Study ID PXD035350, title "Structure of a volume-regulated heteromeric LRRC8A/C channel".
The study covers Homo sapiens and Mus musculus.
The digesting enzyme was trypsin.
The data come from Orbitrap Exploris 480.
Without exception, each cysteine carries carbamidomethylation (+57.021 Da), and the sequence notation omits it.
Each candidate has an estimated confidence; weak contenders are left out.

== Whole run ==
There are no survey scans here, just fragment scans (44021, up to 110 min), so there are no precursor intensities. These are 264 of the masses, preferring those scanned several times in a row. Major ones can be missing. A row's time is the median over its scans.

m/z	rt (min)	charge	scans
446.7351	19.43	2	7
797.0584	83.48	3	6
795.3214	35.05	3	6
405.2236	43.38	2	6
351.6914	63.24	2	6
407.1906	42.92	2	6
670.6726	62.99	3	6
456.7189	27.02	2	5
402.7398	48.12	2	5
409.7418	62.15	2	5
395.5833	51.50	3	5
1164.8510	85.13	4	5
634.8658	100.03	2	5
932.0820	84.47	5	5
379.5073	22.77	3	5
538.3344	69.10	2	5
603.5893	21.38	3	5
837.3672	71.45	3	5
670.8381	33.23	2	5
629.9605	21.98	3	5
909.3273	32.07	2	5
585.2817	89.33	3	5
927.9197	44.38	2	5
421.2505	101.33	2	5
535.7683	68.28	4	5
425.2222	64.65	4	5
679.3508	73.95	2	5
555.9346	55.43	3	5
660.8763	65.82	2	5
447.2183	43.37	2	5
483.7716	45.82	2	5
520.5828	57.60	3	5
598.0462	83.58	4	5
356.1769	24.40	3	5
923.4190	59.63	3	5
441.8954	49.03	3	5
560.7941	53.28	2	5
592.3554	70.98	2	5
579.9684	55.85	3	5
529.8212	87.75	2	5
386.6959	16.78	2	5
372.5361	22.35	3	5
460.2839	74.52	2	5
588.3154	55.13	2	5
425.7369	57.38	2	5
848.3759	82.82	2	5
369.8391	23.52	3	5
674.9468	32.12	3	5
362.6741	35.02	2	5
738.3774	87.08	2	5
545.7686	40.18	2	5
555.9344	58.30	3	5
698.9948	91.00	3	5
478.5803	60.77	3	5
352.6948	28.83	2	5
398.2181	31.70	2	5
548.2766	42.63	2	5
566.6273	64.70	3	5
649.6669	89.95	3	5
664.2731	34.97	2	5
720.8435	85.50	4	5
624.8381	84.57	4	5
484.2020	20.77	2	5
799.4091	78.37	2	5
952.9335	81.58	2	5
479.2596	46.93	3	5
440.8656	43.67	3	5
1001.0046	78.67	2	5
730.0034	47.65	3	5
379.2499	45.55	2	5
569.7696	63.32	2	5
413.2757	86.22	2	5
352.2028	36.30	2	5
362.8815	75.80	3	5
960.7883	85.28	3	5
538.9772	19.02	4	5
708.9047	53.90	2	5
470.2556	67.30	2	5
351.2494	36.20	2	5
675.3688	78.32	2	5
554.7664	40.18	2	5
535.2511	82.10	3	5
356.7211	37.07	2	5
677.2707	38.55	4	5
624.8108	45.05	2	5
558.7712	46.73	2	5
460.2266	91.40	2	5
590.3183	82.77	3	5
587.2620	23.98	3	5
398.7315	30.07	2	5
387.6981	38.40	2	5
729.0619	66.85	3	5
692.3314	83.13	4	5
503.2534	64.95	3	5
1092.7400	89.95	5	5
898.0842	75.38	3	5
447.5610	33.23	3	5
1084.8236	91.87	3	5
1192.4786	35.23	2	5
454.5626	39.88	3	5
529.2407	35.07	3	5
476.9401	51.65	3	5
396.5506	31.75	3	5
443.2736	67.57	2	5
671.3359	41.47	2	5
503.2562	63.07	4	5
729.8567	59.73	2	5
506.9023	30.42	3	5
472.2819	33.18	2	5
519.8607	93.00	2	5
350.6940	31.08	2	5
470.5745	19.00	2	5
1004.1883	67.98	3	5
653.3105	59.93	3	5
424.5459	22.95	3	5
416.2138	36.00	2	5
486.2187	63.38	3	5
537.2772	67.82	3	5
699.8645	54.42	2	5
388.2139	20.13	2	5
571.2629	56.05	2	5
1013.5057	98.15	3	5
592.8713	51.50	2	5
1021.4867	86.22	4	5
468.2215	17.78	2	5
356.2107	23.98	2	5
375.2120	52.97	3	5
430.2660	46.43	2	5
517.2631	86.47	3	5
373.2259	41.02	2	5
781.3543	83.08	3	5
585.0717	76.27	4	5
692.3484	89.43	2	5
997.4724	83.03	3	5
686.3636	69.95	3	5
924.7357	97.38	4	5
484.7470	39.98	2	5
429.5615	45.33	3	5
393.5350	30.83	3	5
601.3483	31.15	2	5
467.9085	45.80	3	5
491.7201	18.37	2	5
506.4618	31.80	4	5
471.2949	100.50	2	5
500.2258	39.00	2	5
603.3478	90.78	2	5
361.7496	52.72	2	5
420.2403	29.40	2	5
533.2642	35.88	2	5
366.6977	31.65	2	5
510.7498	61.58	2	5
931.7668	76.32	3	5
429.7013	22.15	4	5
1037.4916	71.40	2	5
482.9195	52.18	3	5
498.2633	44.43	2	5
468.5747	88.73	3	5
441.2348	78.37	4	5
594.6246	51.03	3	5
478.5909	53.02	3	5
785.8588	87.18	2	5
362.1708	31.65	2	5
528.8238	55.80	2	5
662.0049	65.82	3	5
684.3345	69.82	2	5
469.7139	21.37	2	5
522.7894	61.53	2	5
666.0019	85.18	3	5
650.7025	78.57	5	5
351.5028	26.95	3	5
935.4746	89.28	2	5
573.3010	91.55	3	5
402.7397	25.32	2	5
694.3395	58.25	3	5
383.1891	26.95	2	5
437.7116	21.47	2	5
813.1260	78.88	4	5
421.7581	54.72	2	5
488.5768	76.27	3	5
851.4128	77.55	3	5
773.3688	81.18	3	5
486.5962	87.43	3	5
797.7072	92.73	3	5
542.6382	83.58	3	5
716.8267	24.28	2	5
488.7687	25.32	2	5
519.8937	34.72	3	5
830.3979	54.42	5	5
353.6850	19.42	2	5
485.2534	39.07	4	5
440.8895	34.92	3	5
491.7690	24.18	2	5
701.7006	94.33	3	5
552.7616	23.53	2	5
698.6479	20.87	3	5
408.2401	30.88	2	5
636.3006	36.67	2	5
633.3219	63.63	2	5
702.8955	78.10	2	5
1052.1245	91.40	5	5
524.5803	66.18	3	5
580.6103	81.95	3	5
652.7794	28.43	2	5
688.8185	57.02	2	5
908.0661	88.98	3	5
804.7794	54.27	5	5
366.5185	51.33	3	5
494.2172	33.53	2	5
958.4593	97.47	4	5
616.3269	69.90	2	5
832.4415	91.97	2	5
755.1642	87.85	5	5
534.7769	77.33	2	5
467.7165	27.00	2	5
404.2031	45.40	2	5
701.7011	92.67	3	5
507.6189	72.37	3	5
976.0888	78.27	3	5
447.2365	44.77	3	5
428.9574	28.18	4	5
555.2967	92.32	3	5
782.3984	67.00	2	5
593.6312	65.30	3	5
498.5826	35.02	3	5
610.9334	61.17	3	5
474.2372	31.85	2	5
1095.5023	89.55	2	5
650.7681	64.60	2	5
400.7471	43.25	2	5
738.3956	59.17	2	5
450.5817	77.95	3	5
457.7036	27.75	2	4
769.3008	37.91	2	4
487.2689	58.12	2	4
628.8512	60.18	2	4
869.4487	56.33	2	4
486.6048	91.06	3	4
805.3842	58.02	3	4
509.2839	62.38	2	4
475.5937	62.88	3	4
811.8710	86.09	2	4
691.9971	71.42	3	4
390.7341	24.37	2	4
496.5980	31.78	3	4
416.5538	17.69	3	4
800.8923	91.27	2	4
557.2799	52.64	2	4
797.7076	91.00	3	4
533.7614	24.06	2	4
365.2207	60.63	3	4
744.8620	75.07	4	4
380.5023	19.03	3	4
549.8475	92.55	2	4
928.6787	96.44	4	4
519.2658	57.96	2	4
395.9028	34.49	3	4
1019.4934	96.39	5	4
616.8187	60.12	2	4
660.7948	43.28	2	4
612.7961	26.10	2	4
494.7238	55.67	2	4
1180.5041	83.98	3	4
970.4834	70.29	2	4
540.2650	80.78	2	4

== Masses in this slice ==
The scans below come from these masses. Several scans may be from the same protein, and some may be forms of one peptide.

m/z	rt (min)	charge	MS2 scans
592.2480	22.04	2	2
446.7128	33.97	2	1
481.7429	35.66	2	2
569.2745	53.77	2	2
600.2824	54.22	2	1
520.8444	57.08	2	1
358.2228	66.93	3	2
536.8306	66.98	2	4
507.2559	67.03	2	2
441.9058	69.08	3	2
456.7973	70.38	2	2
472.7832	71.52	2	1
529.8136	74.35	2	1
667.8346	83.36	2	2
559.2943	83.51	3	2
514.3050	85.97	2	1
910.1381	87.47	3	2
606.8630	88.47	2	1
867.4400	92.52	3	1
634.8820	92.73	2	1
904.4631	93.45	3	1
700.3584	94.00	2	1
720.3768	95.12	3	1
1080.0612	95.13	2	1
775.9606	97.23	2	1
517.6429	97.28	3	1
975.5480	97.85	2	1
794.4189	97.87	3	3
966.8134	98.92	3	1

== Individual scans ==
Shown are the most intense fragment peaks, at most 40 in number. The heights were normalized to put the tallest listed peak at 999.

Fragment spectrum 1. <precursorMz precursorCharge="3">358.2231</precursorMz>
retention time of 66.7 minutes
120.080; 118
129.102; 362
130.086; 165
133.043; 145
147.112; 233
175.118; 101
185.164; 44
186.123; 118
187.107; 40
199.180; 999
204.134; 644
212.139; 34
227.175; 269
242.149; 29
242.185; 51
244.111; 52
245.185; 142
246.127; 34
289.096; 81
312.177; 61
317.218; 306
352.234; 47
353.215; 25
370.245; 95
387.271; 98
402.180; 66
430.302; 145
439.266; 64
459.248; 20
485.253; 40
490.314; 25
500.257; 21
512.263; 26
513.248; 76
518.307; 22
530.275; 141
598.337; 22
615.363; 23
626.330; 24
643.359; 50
Putative peptide: KLQCLLLGK
Posterior probability: 99%
Ions assigned:
y(1): 147.112
y(2): 204.134
y(3): 317.218
y(4): 430.302
b(2): 242.185
b(3): 370.245
b(4): 530.275
b(5): 643.359
y(1)-H2O: 129.102
y(1)-NH3: 130.086
y(2)-H2O: 186.123
y(2)-NH3: 187.107
b(3)-H2O: 352.234
b(3)-NH3: 353.215
b(4)-H2O: 512.263
b(4)-NH3: 513.248
b(5)-NH3: 626.330
a(5): 615.363
int. LL-CO: 199.180
int. LL: 227.175
int. LQ: 242.149
int. QC: 289.096
int. LQC: 402.180
Imm-C(cam): 133.043

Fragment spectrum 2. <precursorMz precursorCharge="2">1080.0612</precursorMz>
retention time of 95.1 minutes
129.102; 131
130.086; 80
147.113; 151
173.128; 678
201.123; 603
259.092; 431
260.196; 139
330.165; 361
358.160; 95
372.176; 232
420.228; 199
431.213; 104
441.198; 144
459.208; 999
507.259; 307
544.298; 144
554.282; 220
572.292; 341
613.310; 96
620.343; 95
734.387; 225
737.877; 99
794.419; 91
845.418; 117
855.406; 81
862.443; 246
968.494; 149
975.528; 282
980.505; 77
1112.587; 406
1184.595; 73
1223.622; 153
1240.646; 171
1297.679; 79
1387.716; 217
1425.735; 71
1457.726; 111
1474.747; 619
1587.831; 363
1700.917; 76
Putative peptide: TVEEIISFQHLQNLSCLK
Posterior probability: 99%
Ions assigned:
y(1): 147.113
y(2): 260.196
y(3): 420.228
y(4): 507.259
y(5): 620.343
y(6): 734.387
y(7): 862.443
y(8): 975.528
y(9): 1112.587
y(10): 1240.646
y(11): 1387.716
y(12): 1474.747
y(12)++: 737.877
y(13): 1587.831
y(13)++: 794.419
y(14): 1700.917
b(2): 201.123
b(3): 330.165
b(4): 459.208
b(5): 572.292
b(10): 1184.595
b(11): 1297.679
b(12): 1425.735
y(1)-H2O: 129.102
y(1)-NH3: 130.086
y(7)-NH3: 845.418
y(10)-NH3: 1223.622
y(12)-NH3: 1457.726
b(4)-H2O: 441.198
b(5)-H2O: 554.282
a(2): 173.128
a(4): 431.213
a(5): 544.298
int. EE: 259.092
int. VEE: 358.160
int. EEI: 372.176

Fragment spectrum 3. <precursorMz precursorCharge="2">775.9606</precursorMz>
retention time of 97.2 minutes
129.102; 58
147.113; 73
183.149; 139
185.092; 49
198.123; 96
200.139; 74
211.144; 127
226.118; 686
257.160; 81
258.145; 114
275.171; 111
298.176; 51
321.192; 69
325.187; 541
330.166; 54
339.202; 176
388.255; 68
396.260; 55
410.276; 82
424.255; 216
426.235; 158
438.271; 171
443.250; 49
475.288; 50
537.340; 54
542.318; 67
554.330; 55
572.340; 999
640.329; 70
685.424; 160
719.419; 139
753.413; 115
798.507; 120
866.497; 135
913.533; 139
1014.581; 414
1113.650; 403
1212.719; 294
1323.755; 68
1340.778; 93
Putative peptide: IPQVVTDLLPSLQK
Posterior probability: 99%
Ions assigned:
y(1): 147.113
y(2): 275.171
y(3): 388.255
y(4): 475.288
y(5): 572.340
y(6): 685.424
y(7): 798.507
y(8): 913.533
y(9): 1014.581
y(10): 1113.650
y(11): 1212.719
y(12): 1340.778
y(13)++: 719.419
b(2): 211.144
b(3): 339.202
b(4): 438.271
b(5): 537.340
b(7): 753.413
b(8): 866.497
y(1)-H2O: 129.102
y(2)-H2O: 257.160
y(2)-NH3: 258.145
y(5)-H2O: 554.330
y(12)-NH3: 1323.755
b(3)-H2O: 321.192
a(2): 183.149
a(4): 410.276
int. PS: 185.092
int. PQ-CO: 198.123
int. PQ: 226.118
int. LPS: 298.176
int. PQV: 325.187
int. TDL: 330.166
int. PQVV: 424.255
int. PSLQ: 426.235
int. TDLL: 443.250
int. PQVVTD: 640.329

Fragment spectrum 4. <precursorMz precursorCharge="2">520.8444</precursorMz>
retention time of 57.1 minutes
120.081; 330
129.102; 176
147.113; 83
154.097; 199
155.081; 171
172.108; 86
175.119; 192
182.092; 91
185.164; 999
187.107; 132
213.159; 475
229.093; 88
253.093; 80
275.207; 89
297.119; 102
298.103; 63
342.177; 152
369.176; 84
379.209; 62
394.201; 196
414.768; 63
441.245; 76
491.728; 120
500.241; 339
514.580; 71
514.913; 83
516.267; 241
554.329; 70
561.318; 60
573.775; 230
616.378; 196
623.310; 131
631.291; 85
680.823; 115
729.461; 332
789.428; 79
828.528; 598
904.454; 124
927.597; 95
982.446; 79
Putative peptide: LVVLNNLKK
Posterior probability: 99%
Ions assigned:
y(1): 147.113
y(2): 275.207
y(5): 616.378
y(6): 729.461
y(7): 828.528
y(7)++: 414.768
y(8): 927.597
b(2): 213.159
y(1)-H2O: 129.102
a(2): 185.164
int. NN: 229.093
int. LNN: 342.177
int. VLNN: 441.245

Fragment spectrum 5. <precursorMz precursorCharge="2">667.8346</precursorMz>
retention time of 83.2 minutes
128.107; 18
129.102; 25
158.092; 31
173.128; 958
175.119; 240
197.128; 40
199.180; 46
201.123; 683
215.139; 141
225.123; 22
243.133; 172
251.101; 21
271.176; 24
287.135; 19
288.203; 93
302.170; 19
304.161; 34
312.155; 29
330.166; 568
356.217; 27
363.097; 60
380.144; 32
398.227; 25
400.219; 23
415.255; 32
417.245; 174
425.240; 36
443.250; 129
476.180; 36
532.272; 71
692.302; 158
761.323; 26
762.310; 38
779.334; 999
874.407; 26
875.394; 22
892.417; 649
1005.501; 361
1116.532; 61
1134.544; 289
Putative peptide: SLELISCDLER
Posterior probability: 50%
Alternatives: SLELLSCDLER (50%)
Ions assigned (best match):
y(1): 175.119
y(2): 304.161
y(3): 417.245
y(4): 532.272
y(5): 692.302
y(6): 779.334
y(7): 892.417
y(8): 1005.501
y(9): 1134.544
b(2): 201.123
b(3): 330.166
b(4): 443.250
y(1)-NH3: 158.092
y(2)-NH3: 287.135
y(3)-NH3: 400.219
y(6)-H2O: 761.323
y(6)-NH3: 762.310
y(7)-H2O: 874.407
y(7)-NH3: 875.394
y(9)-H2O: 1116.532
b(3)-H2O: 312.155
b(4)-H2O: 425.240
a(2): 173.128
a(3): 302.170
a(4): 415.255
int. LE-CO: 215.139
int. LE-H2O: 225.123
int. LE: 243.133
int. LEL: 356.217
int. SCD: 363.097
int. ISCD: 476.180

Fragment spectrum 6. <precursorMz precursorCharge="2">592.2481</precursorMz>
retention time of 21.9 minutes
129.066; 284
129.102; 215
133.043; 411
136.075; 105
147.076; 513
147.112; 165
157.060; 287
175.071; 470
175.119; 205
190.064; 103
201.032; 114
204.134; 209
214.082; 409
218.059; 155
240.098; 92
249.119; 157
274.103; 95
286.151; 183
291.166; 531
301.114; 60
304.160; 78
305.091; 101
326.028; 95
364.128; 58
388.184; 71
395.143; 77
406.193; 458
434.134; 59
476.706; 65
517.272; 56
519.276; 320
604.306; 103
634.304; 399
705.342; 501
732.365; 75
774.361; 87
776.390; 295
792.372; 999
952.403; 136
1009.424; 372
Putative peptide: SSGCSADIDSGK
Posterior probability: 99%
Ions assigned:
y(1): 147.112
y(2): 204.134
y(3): 291.166
y(4): 406.193
y(5): 519.276
y(6): 634.304
y(7): 705.342
y(8): 792.372
y(9): 952.403
y(9)++: 476.706
y(10): 1009.424
b(2): 175.071
y(1)-H2O: 129.102
y(4)-H2O: 388.184
y(8)-H2O: 774.361
b(2)-H2O: 157.060
b(3)-H2O: 214.082
a(2): 147.076
int. GC-CO: 190.064
int. GC: 218.059
int. SAD: 274.103
int. SGC: 305.091
int. CSAD: 434.134
Imm-C(cam): 133.043

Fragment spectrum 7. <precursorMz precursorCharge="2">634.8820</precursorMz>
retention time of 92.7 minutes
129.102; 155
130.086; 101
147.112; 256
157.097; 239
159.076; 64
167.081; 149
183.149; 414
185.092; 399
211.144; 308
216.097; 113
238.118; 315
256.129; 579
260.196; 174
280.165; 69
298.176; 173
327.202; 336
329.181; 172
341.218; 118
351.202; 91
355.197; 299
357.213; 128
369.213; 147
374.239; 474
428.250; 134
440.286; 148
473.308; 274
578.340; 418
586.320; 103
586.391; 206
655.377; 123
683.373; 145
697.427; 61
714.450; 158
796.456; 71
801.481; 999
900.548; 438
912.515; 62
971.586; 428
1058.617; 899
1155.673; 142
Putative peptide: LPSAVSQLVNLK
Posterior probability: 99%
Ions assigned:
y(1): 147.112
y(2): 260.196
y(3): 374.239
y(4): 473.308
y(5): 586.391
y(6): 714.450
y(7): 801.481
y(8): 900.548
y(9): 971.586
y(10): 1058.617
y(11): 1155.673
y(11)++: 578.340
b(2): 211.144
b(3): 298.176
b(4): 369.213
b(7): 683.373
b(8): 796.456
y(1)-H2O: 129.102
y(1)-NH3: 130.086
y(3)-NH3: 357.213
y(6)-NH3: 697.427
b(3)-H2O: 280.165
b(4)-H2O: 351.202
a(2): 183.149
a(4): 341.218
a(7): 655.377
int. PS-CO: 157.097
int. SA: 159.076
int. PS-H2O: 167.081
int. PS: 185.092
int. SQ: 216.097
int. PSA-H2O: 238.118
int. PSA: 256.129
int. LVN: 327.202
int. SQL: 329.181
int. PSAV: 355.197
int. VSQL: 428.250
int. LVNL: 440.286

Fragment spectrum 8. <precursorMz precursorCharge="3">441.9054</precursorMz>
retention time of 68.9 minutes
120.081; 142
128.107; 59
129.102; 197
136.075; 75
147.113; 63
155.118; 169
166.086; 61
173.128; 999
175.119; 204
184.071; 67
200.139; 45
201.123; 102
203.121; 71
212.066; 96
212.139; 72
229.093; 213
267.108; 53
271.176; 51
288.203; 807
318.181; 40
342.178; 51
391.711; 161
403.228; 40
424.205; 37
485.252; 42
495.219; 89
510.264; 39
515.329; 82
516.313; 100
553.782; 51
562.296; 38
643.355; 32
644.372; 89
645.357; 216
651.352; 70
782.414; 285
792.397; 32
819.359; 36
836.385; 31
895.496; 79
Putative peptide: SLNNLHELDLR
Posterior probability: 99%
Ions assigned:
y(1): 175.119
y(2): 288.203
y(3): 403.228
y(4): 516.313
y(5): 645.357
y(6): 782.414
y(6)++: 391.711
y(7): 895.496
y(9)++: 562.296
b(2): 201.123
y(2)-NH3: 271.176
y(9)-NH3++: 553.782
a(2): 173.128
int. NN: 229.093
int. HE: 267.108
int. LNN: 342.178
int. HELD: 495.219

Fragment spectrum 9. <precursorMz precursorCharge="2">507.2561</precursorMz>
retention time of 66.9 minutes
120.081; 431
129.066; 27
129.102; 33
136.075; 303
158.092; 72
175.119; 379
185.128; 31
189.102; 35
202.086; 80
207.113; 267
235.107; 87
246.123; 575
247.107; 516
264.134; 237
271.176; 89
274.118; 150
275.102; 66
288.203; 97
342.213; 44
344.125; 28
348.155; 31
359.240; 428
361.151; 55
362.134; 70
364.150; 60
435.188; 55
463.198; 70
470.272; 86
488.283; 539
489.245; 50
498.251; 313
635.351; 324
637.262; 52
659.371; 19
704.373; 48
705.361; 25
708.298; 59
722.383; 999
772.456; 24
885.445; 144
Putative peptide: QYSFEALR
Posterior probability: 99%
Ions assigned:
y(1): 175.119
y(2): 288.203
y(3): 359.240
y(4): 488.283
y(5): 635.351
y(6): 722.383
y(7): 885.445
y(1)-NH3: 158.092
y(2)-NH3: 271.176
y(3)-NH3: 342.213
y(4)-H2O: 470.272
y(6)-H2O: 704.373
y(6)-NH3: 705.361
b(2)-H2O: 274.118
b(2)-NH3: 275.102
b(3)-H2O: 361.151
b(3)-NH3: 362.134
b(5)-H2O: 637.262
b(6)-H2O: 708.298
a(2): 264.134
precursor-H2O++: 498.251
int. AL: 185.128
int. SF-CO: 207.113
int. SF: 235.107
int. FEA: 348.155
int. SFE: 364.150
int. SFEA: 435.188
Imm-F: 120.081
Imm-Y: 136.075

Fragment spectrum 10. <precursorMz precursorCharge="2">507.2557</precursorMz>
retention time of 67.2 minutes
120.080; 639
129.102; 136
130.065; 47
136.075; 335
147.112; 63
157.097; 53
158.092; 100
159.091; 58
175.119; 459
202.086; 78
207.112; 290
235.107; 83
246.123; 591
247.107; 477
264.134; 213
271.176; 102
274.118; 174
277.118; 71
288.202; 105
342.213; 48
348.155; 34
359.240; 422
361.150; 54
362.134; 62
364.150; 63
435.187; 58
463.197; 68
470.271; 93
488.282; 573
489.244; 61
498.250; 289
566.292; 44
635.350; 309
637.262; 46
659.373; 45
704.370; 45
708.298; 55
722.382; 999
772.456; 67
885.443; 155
The same precursor as scan 9 and at about the same time. The peaks in common include that scan's y(1), y(2), y(3), y(4), y(5), y(6) and y(7).
Putative peptide: QYSFEALR
Posterior probability: 99%
Ions assigned:
y(1): 175.119
y(2): 288.202
y(3): 359.240
y(4): 488.282
y(5): 635.350
y(6): 722.382
y(7): 885.443
y(1)-NH3: 158.092
y(2)-NH3: 271.176
y(3)-NH3: 342.213
y(4)-H2O: 470.271
y(6)-H2O: 704.370
b(2)-H2O: 274.118
b(3)-H2O: 361.150
b(3)-NH3: 362.134
b(5)-H2O: 637.262
b(6)-H2O: 708.298
a(2): 264.134
precursor-H2O++: 498.250
int. SF-CO: 207.112
int. SF: 235.107
int. FE: 277.118
int. FEA: 348.155
int. SFE: 364.150
int. SFEA: 435.187
Imm-F: 120.080
Imm-Y: 136.075

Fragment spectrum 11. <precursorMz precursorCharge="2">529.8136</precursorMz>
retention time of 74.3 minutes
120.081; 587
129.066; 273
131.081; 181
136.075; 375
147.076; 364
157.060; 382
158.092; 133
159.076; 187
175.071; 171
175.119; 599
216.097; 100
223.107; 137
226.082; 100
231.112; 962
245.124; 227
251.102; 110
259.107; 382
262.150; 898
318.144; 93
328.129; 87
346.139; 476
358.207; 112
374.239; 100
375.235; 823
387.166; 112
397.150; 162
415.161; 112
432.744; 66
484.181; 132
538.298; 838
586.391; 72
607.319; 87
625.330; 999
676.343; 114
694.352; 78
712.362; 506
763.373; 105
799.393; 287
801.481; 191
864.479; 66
Relative to scan 7, the neutral mass is about 210.14 Da lighter. Shared peaks include scan 7's y(3), y(5) and y(7). Shifted by that mass: that scan's b(4) to 159.076 (b(2) here).
Putative peptide: SAVSQLVNLK
Posterior probability: 60%
Ions assigned:
y(3): 374.239
y(5): 586.391
y(7): 801.481
b(2): 159.076
a(2): 131.081

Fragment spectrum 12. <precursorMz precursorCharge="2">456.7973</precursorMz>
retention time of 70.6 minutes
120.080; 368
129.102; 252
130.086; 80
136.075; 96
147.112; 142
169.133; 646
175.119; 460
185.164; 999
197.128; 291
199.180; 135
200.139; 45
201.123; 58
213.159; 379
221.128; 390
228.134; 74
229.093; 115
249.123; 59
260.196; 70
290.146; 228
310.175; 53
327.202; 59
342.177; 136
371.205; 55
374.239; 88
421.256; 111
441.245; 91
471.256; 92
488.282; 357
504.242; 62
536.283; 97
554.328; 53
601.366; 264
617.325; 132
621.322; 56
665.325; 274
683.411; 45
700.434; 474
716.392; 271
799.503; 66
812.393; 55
Compared with scan 4, this peptide measures about 128.09 Da lighter. The peaks in common include scan 4's b(2) and y(1). Moved by the same mass: scan 4's y(5) to 488.282 (y(4) here), y(6) to 601.366 (y(5) here), y(7) to 700.434 (y(6) here), y(8) to 799.503 (y(7) here).
Putative peptide: LVVLNNLK
Posterior probability: 99%
Ions assigned:
y(1): 147.112
y(2): 260.196
y(3): 374.239
y(4): 488.282
y(5): 601.366
y(6): 700.434
y(7): 799.503
b(2): 213.159
y(1)-H2O: 129.102
y(1)-NH3: 130.086
y(4)-NH3: 471.256
y(6)-NH3: 683.411
a(2): 185.164
int. VLN: 327.202
int. LNN: 342.177
int. VLNN: 441.245

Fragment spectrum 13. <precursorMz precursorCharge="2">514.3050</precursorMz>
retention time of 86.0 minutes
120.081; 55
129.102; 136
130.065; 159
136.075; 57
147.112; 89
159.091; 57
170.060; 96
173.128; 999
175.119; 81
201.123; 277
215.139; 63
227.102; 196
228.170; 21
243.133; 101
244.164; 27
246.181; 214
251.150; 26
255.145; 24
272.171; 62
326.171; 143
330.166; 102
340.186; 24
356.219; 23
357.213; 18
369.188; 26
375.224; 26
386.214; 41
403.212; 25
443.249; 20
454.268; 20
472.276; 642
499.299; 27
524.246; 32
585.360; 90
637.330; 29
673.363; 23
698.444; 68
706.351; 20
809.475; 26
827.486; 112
Putative peptide: SLELIPEVK
Posterior probability: 99%
Ions assigned:
y(1): 147.112
y(2): 246.181
y(3): 375.224
y(4): 472.276
y(5): 585.360
y(6): 698.444
y(7): 827.486
b(2): 201.123
b(3): 330.166
b(4): 443.249
y(1)-H2O: 129.102
y(2)-H2O: 228.170
y(3)-H2O: 357.213
y(4)-H2O: 454.268
y(7)-H2O: 809.475
a(2): 173.128
int. LE-CO: 215.139
int. PE: 227.102
int. LE: 243.133
int. PEV: 326.171
int. IPE: 340.186
int. LEL: 356.219

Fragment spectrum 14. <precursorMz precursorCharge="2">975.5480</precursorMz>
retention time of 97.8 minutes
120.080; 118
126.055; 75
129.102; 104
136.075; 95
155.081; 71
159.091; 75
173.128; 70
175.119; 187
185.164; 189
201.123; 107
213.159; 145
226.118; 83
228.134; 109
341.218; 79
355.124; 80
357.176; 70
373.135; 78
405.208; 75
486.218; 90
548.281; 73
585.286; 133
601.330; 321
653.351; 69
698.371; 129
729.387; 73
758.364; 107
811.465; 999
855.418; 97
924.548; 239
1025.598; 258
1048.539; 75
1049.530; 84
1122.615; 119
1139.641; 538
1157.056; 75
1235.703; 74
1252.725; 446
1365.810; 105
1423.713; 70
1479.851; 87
Putative peptide: IVEENLLNTLPLPVTER
Posterior probability: 99%
Ions assigned:
y(1): 175.119
y(3): 405.208
y(5): 601.330
y(8): 924.548
y(9): 1025.598
y(11): 1252.725
y(12): 1365.810
y(13): 1479.851
b(2): 213.159
b(5): 585.286
b(6): 698.371
y(11)-NH3: 1235.703
a(2): 185.164
int. VT-CO: 173.128
int. VT: 201.123
int. NL: 228.134
int. NLL: 341.218
int. EEN-H2O: 355.124
int. ENL: 357.176
int. EEN: 373.135
int. EENL: 486.218

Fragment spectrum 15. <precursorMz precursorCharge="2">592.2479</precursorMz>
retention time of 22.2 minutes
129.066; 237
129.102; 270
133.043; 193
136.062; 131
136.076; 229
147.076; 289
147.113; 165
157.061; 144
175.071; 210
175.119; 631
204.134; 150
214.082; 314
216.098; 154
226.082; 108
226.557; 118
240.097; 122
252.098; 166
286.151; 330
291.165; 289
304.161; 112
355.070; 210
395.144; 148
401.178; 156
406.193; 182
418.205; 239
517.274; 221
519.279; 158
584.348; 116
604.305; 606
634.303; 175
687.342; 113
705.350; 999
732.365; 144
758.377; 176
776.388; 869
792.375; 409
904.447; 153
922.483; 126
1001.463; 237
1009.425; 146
The same precursor as scan 6 and at about the same time. Shared peaks include that scan's y(1), y(2), y(3), y(4), y(5), y(6), y(8) and y(10).
Putative peptide: SSGCSADIDSGK
Posterior probability: 99%
Ions assigned:
y(1): 147.113
y(2): 204.134
y(3): 291.165
y(4): 406.193
y(5): 519.279
y(6): 634.303
y(8): 792.375
y(10): 1009.425
b(2): 175.071
y(1)-H2O: 129.102
b(2)-H2O: 157.061
b(3)-H2O: 214.082
a(2): 147.076
Imm-C(cam): 133.043

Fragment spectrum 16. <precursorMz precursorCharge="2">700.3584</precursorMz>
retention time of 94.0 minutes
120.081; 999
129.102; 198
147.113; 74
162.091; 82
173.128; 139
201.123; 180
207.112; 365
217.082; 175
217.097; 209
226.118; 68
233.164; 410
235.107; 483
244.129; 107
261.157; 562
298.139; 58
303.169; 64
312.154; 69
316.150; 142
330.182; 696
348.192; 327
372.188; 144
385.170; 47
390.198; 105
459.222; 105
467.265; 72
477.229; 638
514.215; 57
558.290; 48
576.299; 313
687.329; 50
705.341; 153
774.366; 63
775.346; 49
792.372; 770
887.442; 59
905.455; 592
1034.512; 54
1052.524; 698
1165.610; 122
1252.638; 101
Putative peptide: FSIFLSEVSENK
Posterior probability: 99%
Ions assigned:
y(1): 147.113
y(2): 261.157
y(3): 390.198
y(4): 477.229
y(5): 576.299
y(6): 705.341
y(7): 792.372
y(8): 905.455
y(9): 1052.524
y(10): 1165.610
y(11): 1252.638
b(2): 235.107
b(3): 348.192
y(1)-H2O: 129.102
y(2)-NH3: 244.129
y(3)-H2O: 372.188
y(4)-H2O: 459.222
y(5)-H2O: 558.290
y(6)-H2O: 687.329
y(7)-H2O: 774.366
y(7)-NH3: 775.346
y(8)-H2O: 887.442
y(9)-H2O: 1034.512
b(2)-H2O: 217.097
b(3)-H2O: 330.182
a(2): 207.112
int. SI-CO: 173.128
int. SI: 201.123
int. SE: 217.082
int. SEV-H2O: 298.139
int. SEV: 316.150
Imm-F: 120.081

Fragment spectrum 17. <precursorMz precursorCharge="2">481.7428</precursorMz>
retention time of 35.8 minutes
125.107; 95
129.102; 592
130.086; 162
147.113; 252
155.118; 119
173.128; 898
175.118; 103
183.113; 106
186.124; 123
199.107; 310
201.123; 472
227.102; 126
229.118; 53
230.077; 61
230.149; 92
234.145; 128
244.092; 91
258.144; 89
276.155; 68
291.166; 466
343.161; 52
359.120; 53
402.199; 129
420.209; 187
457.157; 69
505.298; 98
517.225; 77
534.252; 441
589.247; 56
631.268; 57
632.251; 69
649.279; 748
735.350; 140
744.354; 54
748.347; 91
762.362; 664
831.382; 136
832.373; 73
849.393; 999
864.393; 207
Putative peptide: LSLDNEGSK
Posterior probability: 99%
Ions assigned:
y(1): 147.113
y(2): 234.145
y(3): 291.166
y(4): 420.209
y(5): 534.252
y(6): 649.279
y(7): 762.362
y(8): 849.393
b(2): 201.123
y(1)-H2O: 129.102
y(1)-NH3: 130.086
y(4)-H2O: 402.199
y(5)-NH3: 517.225
y(6)-H2O: 631.268
y(6)-NH3: 632.251
y(7)-H2O: 744.354
y(8)-H2O: 831.382
y(8)-NH3: 832.373
b(2)-H2O: 183.113
a(2): 173.128
int. LD: 229.118
int. DN: 230.077
int. NE: 244.092
int. LDN: 343.161
int. DNE: 359.120

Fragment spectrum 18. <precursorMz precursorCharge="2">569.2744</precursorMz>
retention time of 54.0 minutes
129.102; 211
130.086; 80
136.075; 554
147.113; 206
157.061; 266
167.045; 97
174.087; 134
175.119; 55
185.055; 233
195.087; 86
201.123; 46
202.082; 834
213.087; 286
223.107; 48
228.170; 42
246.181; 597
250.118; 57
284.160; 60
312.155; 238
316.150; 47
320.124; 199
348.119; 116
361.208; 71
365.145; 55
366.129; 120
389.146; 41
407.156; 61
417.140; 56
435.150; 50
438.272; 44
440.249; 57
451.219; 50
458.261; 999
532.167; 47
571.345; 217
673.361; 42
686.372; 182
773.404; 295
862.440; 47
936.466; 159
Putative peptide: SNYSDIPDVK
Posterior probability: 99%
Ions assigned:
y(1): 147.113
y(2): 246.181
y(3): 361.208
y(4): 458.261
y(5): 571.345
y(6): 686.372
y(7): 773.404
y(8): 936.466
b(2): 202.082
b(3): 365.145
y(1)-H2O: 129.102
y(1)-NH3: 130.086
y(2)-H2O: 228.170
y(4)-H2O: 440.249
b(2)-NH3: 185.055
b(3)-NH3: 348.119
b(4)-NH3: 435.150
a(2): 174.087
int. PD: 213.087
int. PDV: 312.155
int. SDI: 316.150
int. YSD: 366.129
Imm-Y: 136.075

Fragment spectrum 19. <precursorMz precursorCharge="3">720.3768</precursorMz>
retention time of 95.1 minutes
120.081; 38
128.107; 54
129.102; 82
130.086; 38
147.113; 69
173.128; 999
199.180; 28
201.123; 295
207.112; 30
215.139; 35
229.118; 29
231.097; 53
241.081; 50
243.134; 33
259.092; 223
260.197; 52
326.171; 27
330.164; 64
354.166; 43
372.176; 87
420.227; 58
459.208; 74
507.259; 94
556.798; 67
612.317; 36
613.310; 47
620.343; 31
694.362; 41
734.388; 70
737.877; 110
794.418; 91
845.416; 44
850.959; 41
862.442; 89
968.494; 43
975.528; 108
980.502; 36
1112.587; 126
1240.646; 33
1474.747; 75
Same neutral mass as scan 2, at another charge and at about the same time. Shared peaks include that scan's y(6), y(7), y(8), y(9), y(10), y(12), y(12)++ and y(13)++.
Putative peptide: TVEEIISFQHLQNLSCLK
Posterior probability: 99%
Ions assigned:
y(1): 147.113
y(2): 260.197
y(3): 420.227
y(4): 507.259
y(5): 620.343
y(6): 734.388
y(7): 862.442
y(8): 975.528
y(9): 1112.587
y(9)++: 556.798
y(10): 1240.646
y(11)++: 694.362
y(12): 1474.747
y(12)++: 737.877
y(13)++: 794.418
y(14)++: 850.959
b(2): 201.123
b(3): 330.164
b(4): 459.208
y(1)-H2O: 129.102
y(1)-NH3: 130.086
y(7)-NH3: 845.416
y(10)-NH3++: 612.317
a(2): 173.128
int. EI-CO: 215.139
int. VE: 229.118
int. EE-CO: 231.097
int. EE-H2O: 241.081
int. EI: 243.134
int. EE: 259.092
int. EEI-H2O: 354.166
int. EEI: 372.176
Imm-F: 120.081

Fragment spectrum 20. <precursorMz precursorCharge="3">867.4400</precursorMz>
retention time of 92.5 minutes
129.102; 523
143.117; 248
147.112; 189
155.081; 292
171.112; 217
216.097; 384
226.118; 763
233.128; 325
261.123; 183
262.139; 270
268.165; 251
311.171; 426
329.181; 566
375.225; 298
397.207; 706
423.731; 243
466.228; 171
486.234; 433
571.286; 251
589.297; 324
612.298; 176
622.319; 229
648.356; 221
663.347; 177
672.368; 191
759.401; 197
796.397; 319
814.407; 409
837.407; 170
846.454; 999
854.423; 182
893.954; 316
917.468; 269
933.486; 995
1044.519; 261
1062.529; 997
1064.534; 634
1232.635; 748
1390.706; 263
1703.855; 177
Putative peptide: QSLPYPQPGLESAGIESPTSSVLDK
Posterior probability: 99%
Ions assigned:
y(1): 147.112
y(2): 262.139
y(3): 375.225
y(6): 648.356
y(8): 846.454
y(8)++: 423.731
y(9): 933.486
y(10): 1062.529
y(12): 1232.635
y(14): 1390.706
y(18)++: 893.954
b(2): 216.097
b(3): 329.181
b(5): 589.297
b(7): 814.407
y(1)-H2O: 129.102
y(10)-H2O: 1044.519
b(3)-H2O: 311.171
b(5)-H2O: 571.286
b(7)-H2O: 796.397
b(10)-NH3: 1064.534
int. GL-CO: 143.117
int. PG: 155.081
int. GL: 171.112
int. PQ: 226.118
int. PY-CO: 233.128
int. PY: 261.123
int. PGL: 268.165
int. PGLE: 397.207
int. PYPQ: 486.234
int. PQPGLE: 622.319
Probable second peptide in the scan: KVTSVVFHPSQDLVFSASPDATIR, 3+, precursor 867.79. Ions: y(6) 672.368, y(7) 759.401, y(9) 917.468, y(16) 1703.855

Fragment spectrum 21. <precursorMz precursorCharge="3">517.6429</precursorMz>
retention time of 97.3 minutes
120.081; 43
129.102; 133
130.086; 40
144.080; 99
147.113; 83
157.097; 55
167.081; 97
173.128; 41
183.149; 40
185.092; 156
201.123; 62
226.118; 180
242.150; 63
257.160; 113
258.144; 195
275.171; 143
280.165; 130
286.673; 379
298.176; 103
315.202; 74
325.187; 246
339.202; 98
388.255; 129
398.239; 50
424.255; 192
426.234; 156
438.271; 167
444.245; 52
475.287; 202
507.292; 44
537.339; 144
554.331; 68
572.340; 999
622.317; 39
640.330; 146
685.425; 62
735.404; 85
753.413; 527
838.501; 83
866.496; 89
The same neutral mass as scan 3, in a different charge state and at about the same time. The peaks in common include scan 3's b(7), b(8), y(1), y(2), y(3), y(4), y(5) and y(6).
Putative peptide: IPQVVTDLLPSLQK
Posterior probability: 99%
Ions assigned:
y(1): 147.113
y(2): 275.171
y(3): 388.255
y(4): 475.287
y(5): 572.340
y(5)++: 286.673
y(6): 685.425
b(3): 339.202
b(4): 438.271
b(5): 537.339
b(7): 753.413
b(8): 866.496
y(1)-H2O: 129.102
y(1)-NH3: 130.086
y(2)-H2O: 257.160
y(2)-NH3: 258.144
y(5)-H2O: 554.331
b(7)-H2O: 735.404
a(2): 183.149
a(8): 838.501
int. PS-CO: 157.097
int. PS-H2O: 167.081
int. VT-CO: 173.128
int. PS: 185.092
int. VT: 201.123
int. PQ: 226.118
int. LQ: 242.150
int. LPS-H2O: 280.165
int. LPS: 298.176
int. PQV: 325.187
int. PQVV: 424.255
int. PSLQ: 426.234
int. PQVVTD: 640.330

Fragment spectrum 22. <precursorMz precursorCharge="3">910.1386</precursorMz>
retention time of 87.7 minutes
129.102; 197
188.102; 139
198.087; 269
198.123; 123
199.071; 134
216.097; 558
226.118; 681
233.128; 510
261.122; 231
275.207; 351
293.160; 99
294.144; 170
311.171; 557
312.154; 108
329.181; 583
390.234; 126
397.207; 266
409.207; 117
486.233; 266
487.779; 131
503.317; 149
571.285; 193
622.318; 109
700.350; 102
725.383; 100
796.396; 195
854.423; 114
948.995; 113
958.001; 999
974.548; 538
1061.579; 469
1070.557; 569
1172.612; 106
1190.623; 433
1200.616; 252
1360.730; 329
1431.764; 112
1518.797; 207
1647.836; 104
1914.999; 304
Relative to scan 20, the neutral mass is about 128.10 Da heavier. The peaks in common include that scan's b(2) and b(3). Shifted by that mass, divided by the ion's charge: scan 20's y(1) to 275.207 (y(2) here), y(2) to 390.234 (y(3) here), y(3) to 503.317 (y(4) here), y(8) to 974.548 (y(9) here), y(8)++ to 487.779 (y(9)++ here).
Putative peptide: QSLPYPQPGLESAGIESPTSSVLDKK
Posterior probability: 99%
Ions assigned:
y(2): 275.207
y(3): 390.234
y(4): 503.317
y(9): 974.548
y(9)++: 487.779
y(10): 1061.579
y(11): 1190.623
y(13): 1360.730
y(14): 1431.764
y(15): 1518.797
y(16): 1647.836
y(19): 1914.999
y(19)++: 958.001
y(21)++: 1070.557
y(23)++: 1200.616
b(2): 216.097
b(3): 329.181
y(1)-H2O: 129.102
y(11)-H2O: 1172.612
y(19)-H2O++: 948.995
b(2)-H2O: 198.087
b(2)-NH3: 199.071
b(3)-H2O: 311.171
b(3)-NH3: 312.154
b(4)-NH3: 409.207
b(5)-H2O: 571.285
b(7)-H2O: 796.396
a(2): 188.102
int. PQ-CO: 198.123
int. PQ: 226.118
int. PY-CO: 233.128
int. PY: 261.122
int. PGLE: 397.207
int. PYPQ: 486.233
int. PQPGLE: 622.318

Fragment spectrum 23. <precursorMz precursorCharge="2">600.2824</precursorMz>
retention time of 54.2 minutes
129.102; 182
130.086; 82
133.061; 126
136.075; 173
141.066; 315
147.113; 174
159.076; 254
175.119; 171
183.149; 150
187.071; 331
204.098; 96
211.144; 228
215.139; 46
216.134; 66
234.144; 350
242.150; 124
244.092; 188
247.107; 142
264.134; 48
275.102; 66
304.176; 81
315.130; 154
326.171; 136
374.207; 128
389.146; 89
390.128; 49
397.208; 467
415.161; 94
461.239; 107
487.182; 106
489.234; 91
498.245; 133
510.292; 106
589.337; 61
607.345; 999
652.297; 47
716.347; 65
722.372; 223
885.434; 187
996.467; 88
Putative peptide: ADQYDPLYSK
Posterior probability: 99%
Ions assigned:
y(1): 147.113
y(2): 234.144
y(3): 397.208
y(4): 510.292
y(5): 607.345
y(5)++: 304.176
y(6): 722.372
y(7): 885.434
b(2): 187.071
b(3): 315.130
y(1)-H2O: 129.102
y(1)-NH3: 130.086
y(2)-H2O: 216.134
y(5)-H2O: 589.337
y(8)-NH3: 996.467
y(8)-H2O++: 498.245
a(2): 159.076
int. PL-CO: 183.149
int. PL: 211.144
int. DQ: 244.092
int. DPL: 326.171
int. PLY: 374.207
int. PLYS: 461.239
int. YDPL: 489.234
Imm-Y: 136.075

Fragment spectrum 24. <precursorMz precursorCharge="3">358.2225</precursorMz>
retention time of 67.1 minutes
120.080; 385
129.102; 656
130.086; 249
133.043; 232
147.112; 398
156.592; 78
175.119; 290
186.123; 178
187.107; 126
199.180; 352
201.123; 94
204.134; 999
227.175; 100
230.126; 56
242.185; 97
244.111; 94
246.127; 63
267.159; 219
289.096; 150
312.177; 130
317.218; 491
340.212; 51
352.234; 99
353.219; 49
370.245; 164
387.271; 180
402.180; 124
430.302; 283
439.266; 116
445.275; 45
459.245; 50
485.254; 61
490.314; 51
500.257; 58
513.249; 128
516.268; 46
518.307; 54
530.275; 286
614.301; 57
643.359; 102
Same precursor as scan 1 and at about the same time. Recurring here: that scan's b(2), b(3), b(4), b(5), y(1), y(2), y(3) and y(4).
Putative peptide: KLQCLLLGK
Posterior probability: 99%
Ions assigned:
y(1): 147.112
y(2): 204.134
y(3): 317.218
y(4): 430.302
b(2): 242.185
b(3): 370.245
b(4): 530.275
b(5): 643.359
y(1)-H2O: 129.102
y(1)-NH3: 130.086
y(2)-H2O: 186.123
y(2)-NH3: 187.107
b(3)-H2O: 352.234
b(3)-NH3: 353.219
b(4)-NH3: 513.249
int. LL-CO: 199.180
int. LL: 227.175
int. QC: 289.096
int. LQC: 402.180
Imm-C(cam): 133.043

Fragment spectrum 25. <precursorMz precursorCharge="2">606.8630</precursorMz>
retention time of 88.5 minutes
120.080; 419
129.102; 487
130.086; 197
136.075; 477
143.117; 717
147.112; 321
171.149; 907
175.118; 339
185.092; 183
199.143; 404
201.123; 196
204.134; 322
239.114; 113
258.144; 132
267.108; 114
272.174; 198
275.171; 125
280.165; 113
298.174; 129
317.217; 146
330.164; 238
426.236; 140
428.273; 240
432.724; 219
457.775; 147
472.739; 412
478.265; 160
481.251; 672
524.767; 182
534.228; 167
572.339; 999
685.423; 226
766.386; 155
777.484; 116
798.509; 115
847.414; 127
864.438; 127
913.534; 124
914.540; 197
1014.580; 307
Compared with scan 3, the neutral mass is about 338.20 Da lighter. The peaks in common include scan 3's y(1), y(2), y(5), y(6), y(7), y(8) and y(9). Shifted by that mass: that scan's b(5) to 199.143 (b(2) here).
Putative peptide: VVTDLLPSLQK
Posterior probability: 99%
Ions assigned:
y(1): 147.112
y(2): 275.171
y(5): 572.339
y(6): 685.423
y(7): 798.509
y(8): 913.534
y(9): 1014.580
b(2): 199.143
y(1)-H2O: 129.102
y(1)-NH3: 130.086
y(2)-NH3: 258.144
a(2): 171.149
int. LPS-H2O: 280.165
int. LPS: 298.174
int. TDL: 330.164
int. PSLQ: 426.236

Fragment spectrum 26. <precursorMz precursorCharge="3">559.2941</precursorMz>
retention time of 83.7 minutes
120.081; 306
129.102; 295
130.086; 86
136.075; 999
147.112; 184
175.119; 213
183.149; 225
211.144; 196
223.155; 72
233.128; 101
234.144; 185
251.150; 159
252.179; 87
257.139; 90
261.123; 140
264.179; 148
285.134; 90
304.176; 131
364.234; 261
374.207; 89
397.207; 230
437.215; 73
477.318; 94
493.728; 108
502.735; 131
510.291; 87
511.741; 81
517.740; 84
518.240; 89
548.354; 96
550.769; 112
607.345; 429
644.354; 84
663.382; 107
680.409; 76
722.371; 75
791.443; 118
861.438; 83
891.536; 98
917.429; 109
Relative to scan 23, the neutral mass is about 476.31 Da heavier. The peaks in common include scan 23's y(1), y(2), y(3), y(4), y(5), y(5)++ and y(6). Shifted by that mass: scan 23's b(2) to 663.382 (b(6) here), b(3) to 791.443 (b(7) here).
Putative peptide: ILHLADQYDPLYSK
Posterior probability: 99%
Ions assigned:
y(1): 147.112
y(2): 234.144
y(3): 397.207
y(4): 510.291
y(5): 607.345
y(5)++: 304.176
y(6): 722.371
b(3): 364.234
b(4): 477.318
b(5): 548.354
b(6): 663.382
b(7): 791.443
y(1)-H2O: 129.102
y(1)-NH3: 130.086
int. PL-CO: 183.149
int. PL: 211.144
int. LH-CO: 223.155
int. LH: 251.150
int. PLY: 374.207
int. HLAD: 437.215
Imm-Y: 136.075

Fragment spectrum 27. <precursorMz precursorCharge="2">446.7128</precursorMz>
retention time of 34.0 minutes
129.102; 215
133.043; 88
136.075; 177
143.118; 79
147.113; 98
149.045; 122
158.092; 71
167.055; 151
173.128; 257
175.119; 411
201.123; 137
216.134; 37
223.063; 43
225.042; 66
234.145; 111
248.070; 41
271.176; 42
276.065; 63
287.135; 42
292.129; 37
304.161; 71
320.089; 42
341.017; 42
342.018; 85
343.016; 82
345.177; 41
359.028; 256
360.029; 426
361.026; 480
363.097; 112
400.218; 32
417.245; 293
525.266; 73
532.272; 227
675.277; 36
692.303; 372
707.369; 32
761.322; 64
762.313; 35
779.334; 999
Putative peptide: ISCDLER
Posterior probability: 85%
Alternatives: LSCDLER (15%)
Ions assigned (best match):
y(1): 175.119
y(2): 304.161
y(3): 417.245
y(4): 532.272
y(5): 692.303
y(6): 779.334
b(2): 201.123
y(1)-NH3: 158.092
y(2)-NH3: 287.135
y(3)-NH3: 400.218
y(5)-NH3: 675.277
y(6)-H2O: 761.322
y(6)-NH3: 762.313
a(2): 173.128
int. SC: 248.070
int. CD: 276.065
int. SCD: 363.097
Imm-C(cam): 133.043

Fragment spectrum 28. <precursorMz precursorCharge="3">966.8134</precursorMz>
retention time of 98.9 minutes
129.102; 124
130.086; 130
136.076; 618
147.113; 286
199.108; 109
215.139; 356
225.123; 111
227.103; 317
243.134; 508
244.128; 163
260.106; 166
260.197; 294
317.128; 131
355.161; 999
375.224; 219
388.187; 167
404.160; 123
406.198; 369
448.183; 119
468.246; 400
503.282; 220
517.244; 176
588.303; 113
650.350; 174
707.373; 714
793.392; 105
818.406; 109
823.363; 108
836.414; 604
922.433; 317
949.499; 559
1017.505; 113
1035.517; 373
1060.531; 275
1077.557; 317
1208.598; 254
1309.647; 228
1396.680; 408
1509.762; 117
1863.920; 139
Putative peptide: ELYLSGCVLPEQLSTMQLEGFQDLK
Posterior probability: 99%
Ions assigned:
y(1): 147.113
y(2): 260.197
y(3): 375.224
y(4): 503.282
y(5): 650.350
y(6): 707.373
y(7): 836.414
y(8): 949.499
y(9): 1077.557
y(10): 1208.598
y(11): 1309.647
y(12): 1396.680
y(13): 1509.762
y(16): 1863.920
b(2): 243.134
b(3): 406.198
b(7): 823.363
b(8): 922.433
b(9): 1035.517
y(1)-H2O: 129.102
y(1)-NH3: 130.086
y(7)-H2O: 818.406
y(9)-NH3: 1060.531
b(2)-H2O: 225.123
b(3)-H2O: 388.187
b(5)-H2O: 588.303
b(9)-H2O: 1017.505
a(2): 215.139
int. PE-CO: 199.108
int. PE: 227.103
int. CV: 260.106
int. GCV: 317.128
int. PEQ: 355.161
int. SGCV: 404.160
int. STMQ: 448.183
int. LPEQ: 468.246
Imm-Y: 136.076

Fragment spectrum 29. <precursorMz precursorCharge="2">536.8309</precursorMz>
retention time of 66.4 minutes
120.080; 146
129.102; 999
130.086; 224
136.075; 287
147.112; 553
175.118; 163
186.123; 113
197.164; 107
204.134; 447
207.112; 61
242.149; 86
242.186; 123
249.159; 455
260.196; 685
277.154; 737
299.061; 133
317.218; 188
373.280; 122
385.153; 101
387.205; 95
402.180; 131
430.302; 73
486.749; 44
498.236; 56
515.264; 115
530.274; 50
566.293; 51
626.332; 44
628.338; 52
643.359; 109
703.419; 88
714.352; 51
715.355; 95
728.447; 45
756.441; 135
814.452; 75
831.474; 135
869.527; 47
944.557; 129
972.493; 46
Same neutral mass as scan 1, at another charge and at about the same time. The peaks in common include scan 1's b(2), b(4), b(5), y(1), y(2), y(3) and y(4).
Putative peptide: KLQCLLLGK
Posterior probability: 99%
Ions assigned:
y(1): 147.112
y(2): 204.134
y(3): 317.218
y(4): 430.302
y(6): 703.419
y(7): 831.474
y(8): 944.557
b(2): 242.186
b(4): 530.274
b(5): 643.359
b(6): 756.441
b(7): 869.527
y(1)-H2O: 129.102
y(1)-NH3: 130.086
y(2)-H2O: 186.123
y(7)-NH3: 814.452
b(5)-NH3: 626.332
a(6): 728.447
int. CLL: 387.205
int. LQC: 402.180
int. LQCL: 515.264

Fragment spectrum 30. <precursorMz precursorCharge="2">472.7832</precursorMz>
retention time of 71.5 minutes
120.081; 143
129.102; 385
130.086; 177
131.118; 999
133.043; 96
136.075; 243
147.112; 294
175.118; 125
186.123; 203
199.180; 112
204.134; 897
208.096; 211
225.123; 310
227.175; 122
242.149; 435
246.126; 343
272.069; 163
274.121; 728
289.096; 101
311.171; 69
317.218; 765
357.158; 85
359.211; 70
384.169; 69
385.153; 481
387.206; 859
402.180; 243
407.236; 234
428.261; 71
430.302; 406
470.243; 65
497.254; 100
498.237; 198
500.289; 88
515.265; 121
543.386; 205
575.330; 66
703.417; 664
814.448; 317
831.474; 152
Against scan 24, this peptide measures about 128.09 Da lighter. The peaks in common include scan 24's y(1), y(2), y(3) and y(4). Moved by the same mass: scan 24's b(3) to 242.149 (b(2) here), b(4) to 402.180 (b(3) here), b(5) to 515.265 (b(4) here).
Putative peptide: LQCLLLGK
Posterior probability: 99%
Ions assigned:
y(1): 147.112
y(2): 204.134
y(3): 317.218
y(4): 430.302
y(5): 543.386
y(6): 703.417
y(7): 831.474
b(2): 242.149
b(3): 402.180
b(4): 515.265
y(1)-H2O: 129.102
y(1)-NH3: 130.086
y(2)-H2O: 186.123
y(7)-NH3: 814.448
b(2)-NH3: 225.123
b(3)-H2O: 384.169
b(3)-NH3: 385.153
b(4)-H2O: 497.254
b(4)-NH3: 498.237
int. LL-CO: 199.180
int. LL: 227.175
int. CL-CO: 246.126
int. CL: 274.121
int. QC: 289.096
int. CLL: 387.206
int. CLLL: 500.289
Imm-C(cam): 133.043

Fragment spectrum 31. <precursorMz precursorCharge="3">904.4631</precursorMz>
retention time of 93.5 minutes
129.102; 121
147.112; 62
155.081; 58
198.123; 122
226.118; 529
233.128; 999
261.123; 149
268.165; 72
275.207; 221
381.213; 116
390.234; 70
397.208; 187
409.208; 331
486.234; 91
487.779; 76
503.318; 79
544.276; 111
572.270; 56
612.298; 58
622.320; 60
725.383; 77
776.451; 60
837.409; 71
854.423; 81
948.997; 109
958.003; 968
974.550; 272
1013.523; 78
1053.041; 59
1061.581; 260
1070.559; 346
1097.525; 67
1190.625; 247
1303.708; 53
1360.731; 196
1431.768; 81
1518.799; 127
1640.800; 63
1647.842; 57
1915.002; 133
Against scan 22, the neutral mass is about 17.03 Da lighter. The peaks in common include that scan's y(11), y(13), y(14), y(15), y(16), y(19), y(19)++ and y(21)++.
Putative peptide: [-17.0265]-QSLPYPQPGLESAGIESPTSSVLDKK
Posterior probability: 99%
Ions assigned:
y(1): 147.112
y(2): 275.207
y(3): 390.234
y(4): 503.318
y(7): 776.451
y(9): 974.550
y(9)++: 487.779
y(10): 1061.581
y(11): 1190.625
y(12): 1303.708
y(13): 1360.731
y(14): 1431.768
y(15): 1518.799
y(16): 1647.842
y(19): 1915.002
y(19)++: 958.003
y(21)++: 1070.559
b(4): 409.208
b(5): 572.270
y(1)-H2O: 129.102
y(19)-H2O++: 948.997
y(20)-NH3++: 1013.523
a(4): 381.213
a(5): 544.276
int. PG: 155.081
int. PQ-CO: 198.123
int. PQ: 226.118
int. PY-CO: 233.128
int. PY: 261.123
int. PGL: 268.165
int. PGLE: 397.208
int. PYPQ: 486.234
int. PQPGLE: 622.320

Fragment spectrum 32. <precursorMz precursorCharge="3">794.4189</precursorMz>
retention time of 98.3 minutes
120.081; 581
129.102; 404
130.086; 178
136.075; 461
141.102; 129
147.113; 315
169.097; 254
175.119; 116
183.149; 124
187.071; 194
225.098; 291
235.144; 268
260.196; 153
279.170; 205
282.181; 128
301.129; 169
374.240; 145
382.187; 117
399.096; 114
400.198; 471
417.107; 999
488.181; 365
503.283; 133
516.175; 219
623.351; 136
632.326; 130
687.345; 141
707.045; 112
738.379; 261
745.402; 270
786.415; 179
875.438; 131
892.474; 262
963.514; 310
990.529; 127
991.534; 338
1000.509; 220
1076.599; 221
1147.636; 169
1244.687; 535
Putative peptide: VYHSSLVVDHPALAFLEENLK
Posterior probability: 99%
Ions assigned:
y(1): 147.113
y(2): 260.196
y(3): 374.240
y(4): 503.283
y(5): 632.326
y(6): 745.402
y(7): 892.474
y(8): 963.514
y(9): 1076.599
y(10): 1147.636
y(11): 1244.687
y(18)++: 991.534
y(19)+++: 707.045
b(3): 400.198
b(6): 687.345
b(7): 786.415
b(9): 1000.509
y(1)-H2O: 129.102
y(1)-NH3: 130.086
b(3)-H2O: 382.187
a(2): 235.144
int. PA-CO: 141.102
int. PA: 169.097
int. HS: 225.098
int. PAL: 282.181
int. YH: 301.129
Imm-F: 120.081
Imm-Y: 136.075

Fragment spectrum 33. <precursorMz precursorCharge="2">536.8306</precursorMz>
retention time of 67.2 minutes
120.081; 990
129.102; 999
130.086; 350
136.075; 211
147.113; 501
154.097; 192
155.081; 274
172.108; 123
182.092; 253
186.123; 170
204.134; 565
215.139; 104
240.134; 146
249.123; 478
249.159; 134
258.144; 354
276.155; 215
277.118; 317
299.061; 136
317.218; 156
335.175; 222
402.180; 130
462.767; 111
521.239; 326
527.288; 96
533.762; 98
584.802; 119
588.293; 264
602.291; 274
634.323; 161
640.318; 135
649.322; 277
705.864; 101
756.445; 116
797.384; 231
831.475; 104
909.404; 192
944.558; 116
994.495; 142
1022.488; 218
The same precursor as scan 29. Shared peaks include that scan's b(6), y(1), y(2), y(3), y(7) and y(8).
Putative peptide: KLQCLLLGK
Posterior probability: 99%
Ions assigned:
y(1): 147.113
y(2): 204.134
y(3): 317.218
y(7): 831.475
y(8): 944.558
b(6): 756.445
y(1)-H2O: 129.102
y(1)-NH3: 130.086
y(2)-H2O: 186.123

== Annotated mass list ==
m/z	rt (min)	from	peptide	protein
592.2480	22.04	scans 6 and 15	SSGCSADIDSGK	LRRC8B
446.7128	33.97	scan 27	ISCDLER	LRRC8B
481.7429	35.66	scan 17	LSLDNEGSK	LRRC8B
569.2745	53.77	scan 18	SNYSDIPDVK	LRRC8B
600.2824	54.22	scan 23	ADQYDPLYSK	LRRC8B
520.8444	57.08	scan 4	LVVLNNLKK	LRRC8B
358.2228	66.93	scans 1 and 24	KLQCLLLGK	LRRC8B
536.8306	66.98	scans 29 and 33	KLQCLLLGK	LRRC8B
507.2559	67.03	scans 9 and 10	QYSFEALR	LRRC8B
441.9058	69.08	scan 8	SLNNLHELDLR	LRRC8B
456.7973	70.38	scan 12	LVVLNNLK	LRRC8B
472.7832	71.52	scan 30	LQCLLLGK	LRRC8B
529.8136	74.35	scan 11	SAVSQLVNLK (uncertain)	LRRC8B, if the peptide is right
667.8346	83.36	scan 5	SLELISCDLER (I or L uncertain)	LRRC8B
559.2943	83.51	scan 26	ILHLADQYDPLYSK	LRRC8B
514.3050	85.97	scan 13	SLELIPEVK	LRRC8B
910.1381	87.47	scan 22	QSLPYPQPGLESAGIESPTSSVLDKK	LRRC8B
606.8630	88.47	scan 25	VVTDLLPSLQK	LRRC8B
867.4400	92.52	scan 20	QSLPYPQPGLESAGIESPTSSVLDK	LRRC8B
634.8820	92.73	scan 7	LPSAVSQLVNLK	LRRC8B
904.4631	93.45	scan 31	[-17.0265]-QSLPYPQPGLESAGIESPTSSVLDKK	LRRC8B
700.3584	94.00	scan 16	FSIFLSEVSENK	LRRC8B
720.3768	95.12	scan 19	TVEEIISFQHLQNLSCLK	LRRC8B
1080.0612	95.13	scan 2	TVEEIISFQHLQNLSCLK	LRRC8B
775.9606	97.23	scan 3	IPQVVTDLLPSLQK	LRRC8B
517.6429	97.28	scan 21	IPQVVTDLLPSLQK	LRRC8B
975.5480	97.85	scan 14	IVEENLLNTLPLPVTER	LRRC8B
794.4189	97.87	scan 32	VYHSSLVVDHPALAFLEENLK	LRRC8B
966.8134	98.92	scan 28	ELYLSGCVLPEQLSTMQLEGFQDLK	LRRC8B

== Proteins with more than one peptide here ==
- Scans 1, 2, 3, 4, 5, 6, 7, 8, 9, 10, 12, 13, 14, 15, 16, 17, 18, 19, 20, 21, 22, 23, 24, 25, 26, 27, 28, 29, 30, 31, 32 and 33: 24 peptides of Volume-regulated anion channel subunit LRRC8B (LRRC8B, Q6P9F7). These scans cover residues 192-229, 344-351, 354-363, 369-382, 384-395, 446-466, 470-490, 514-538, 552-583, 589-599, 606-616, 622-639, 726-734 and 779-795 of its 803 residues. Scan 11 may belong here too.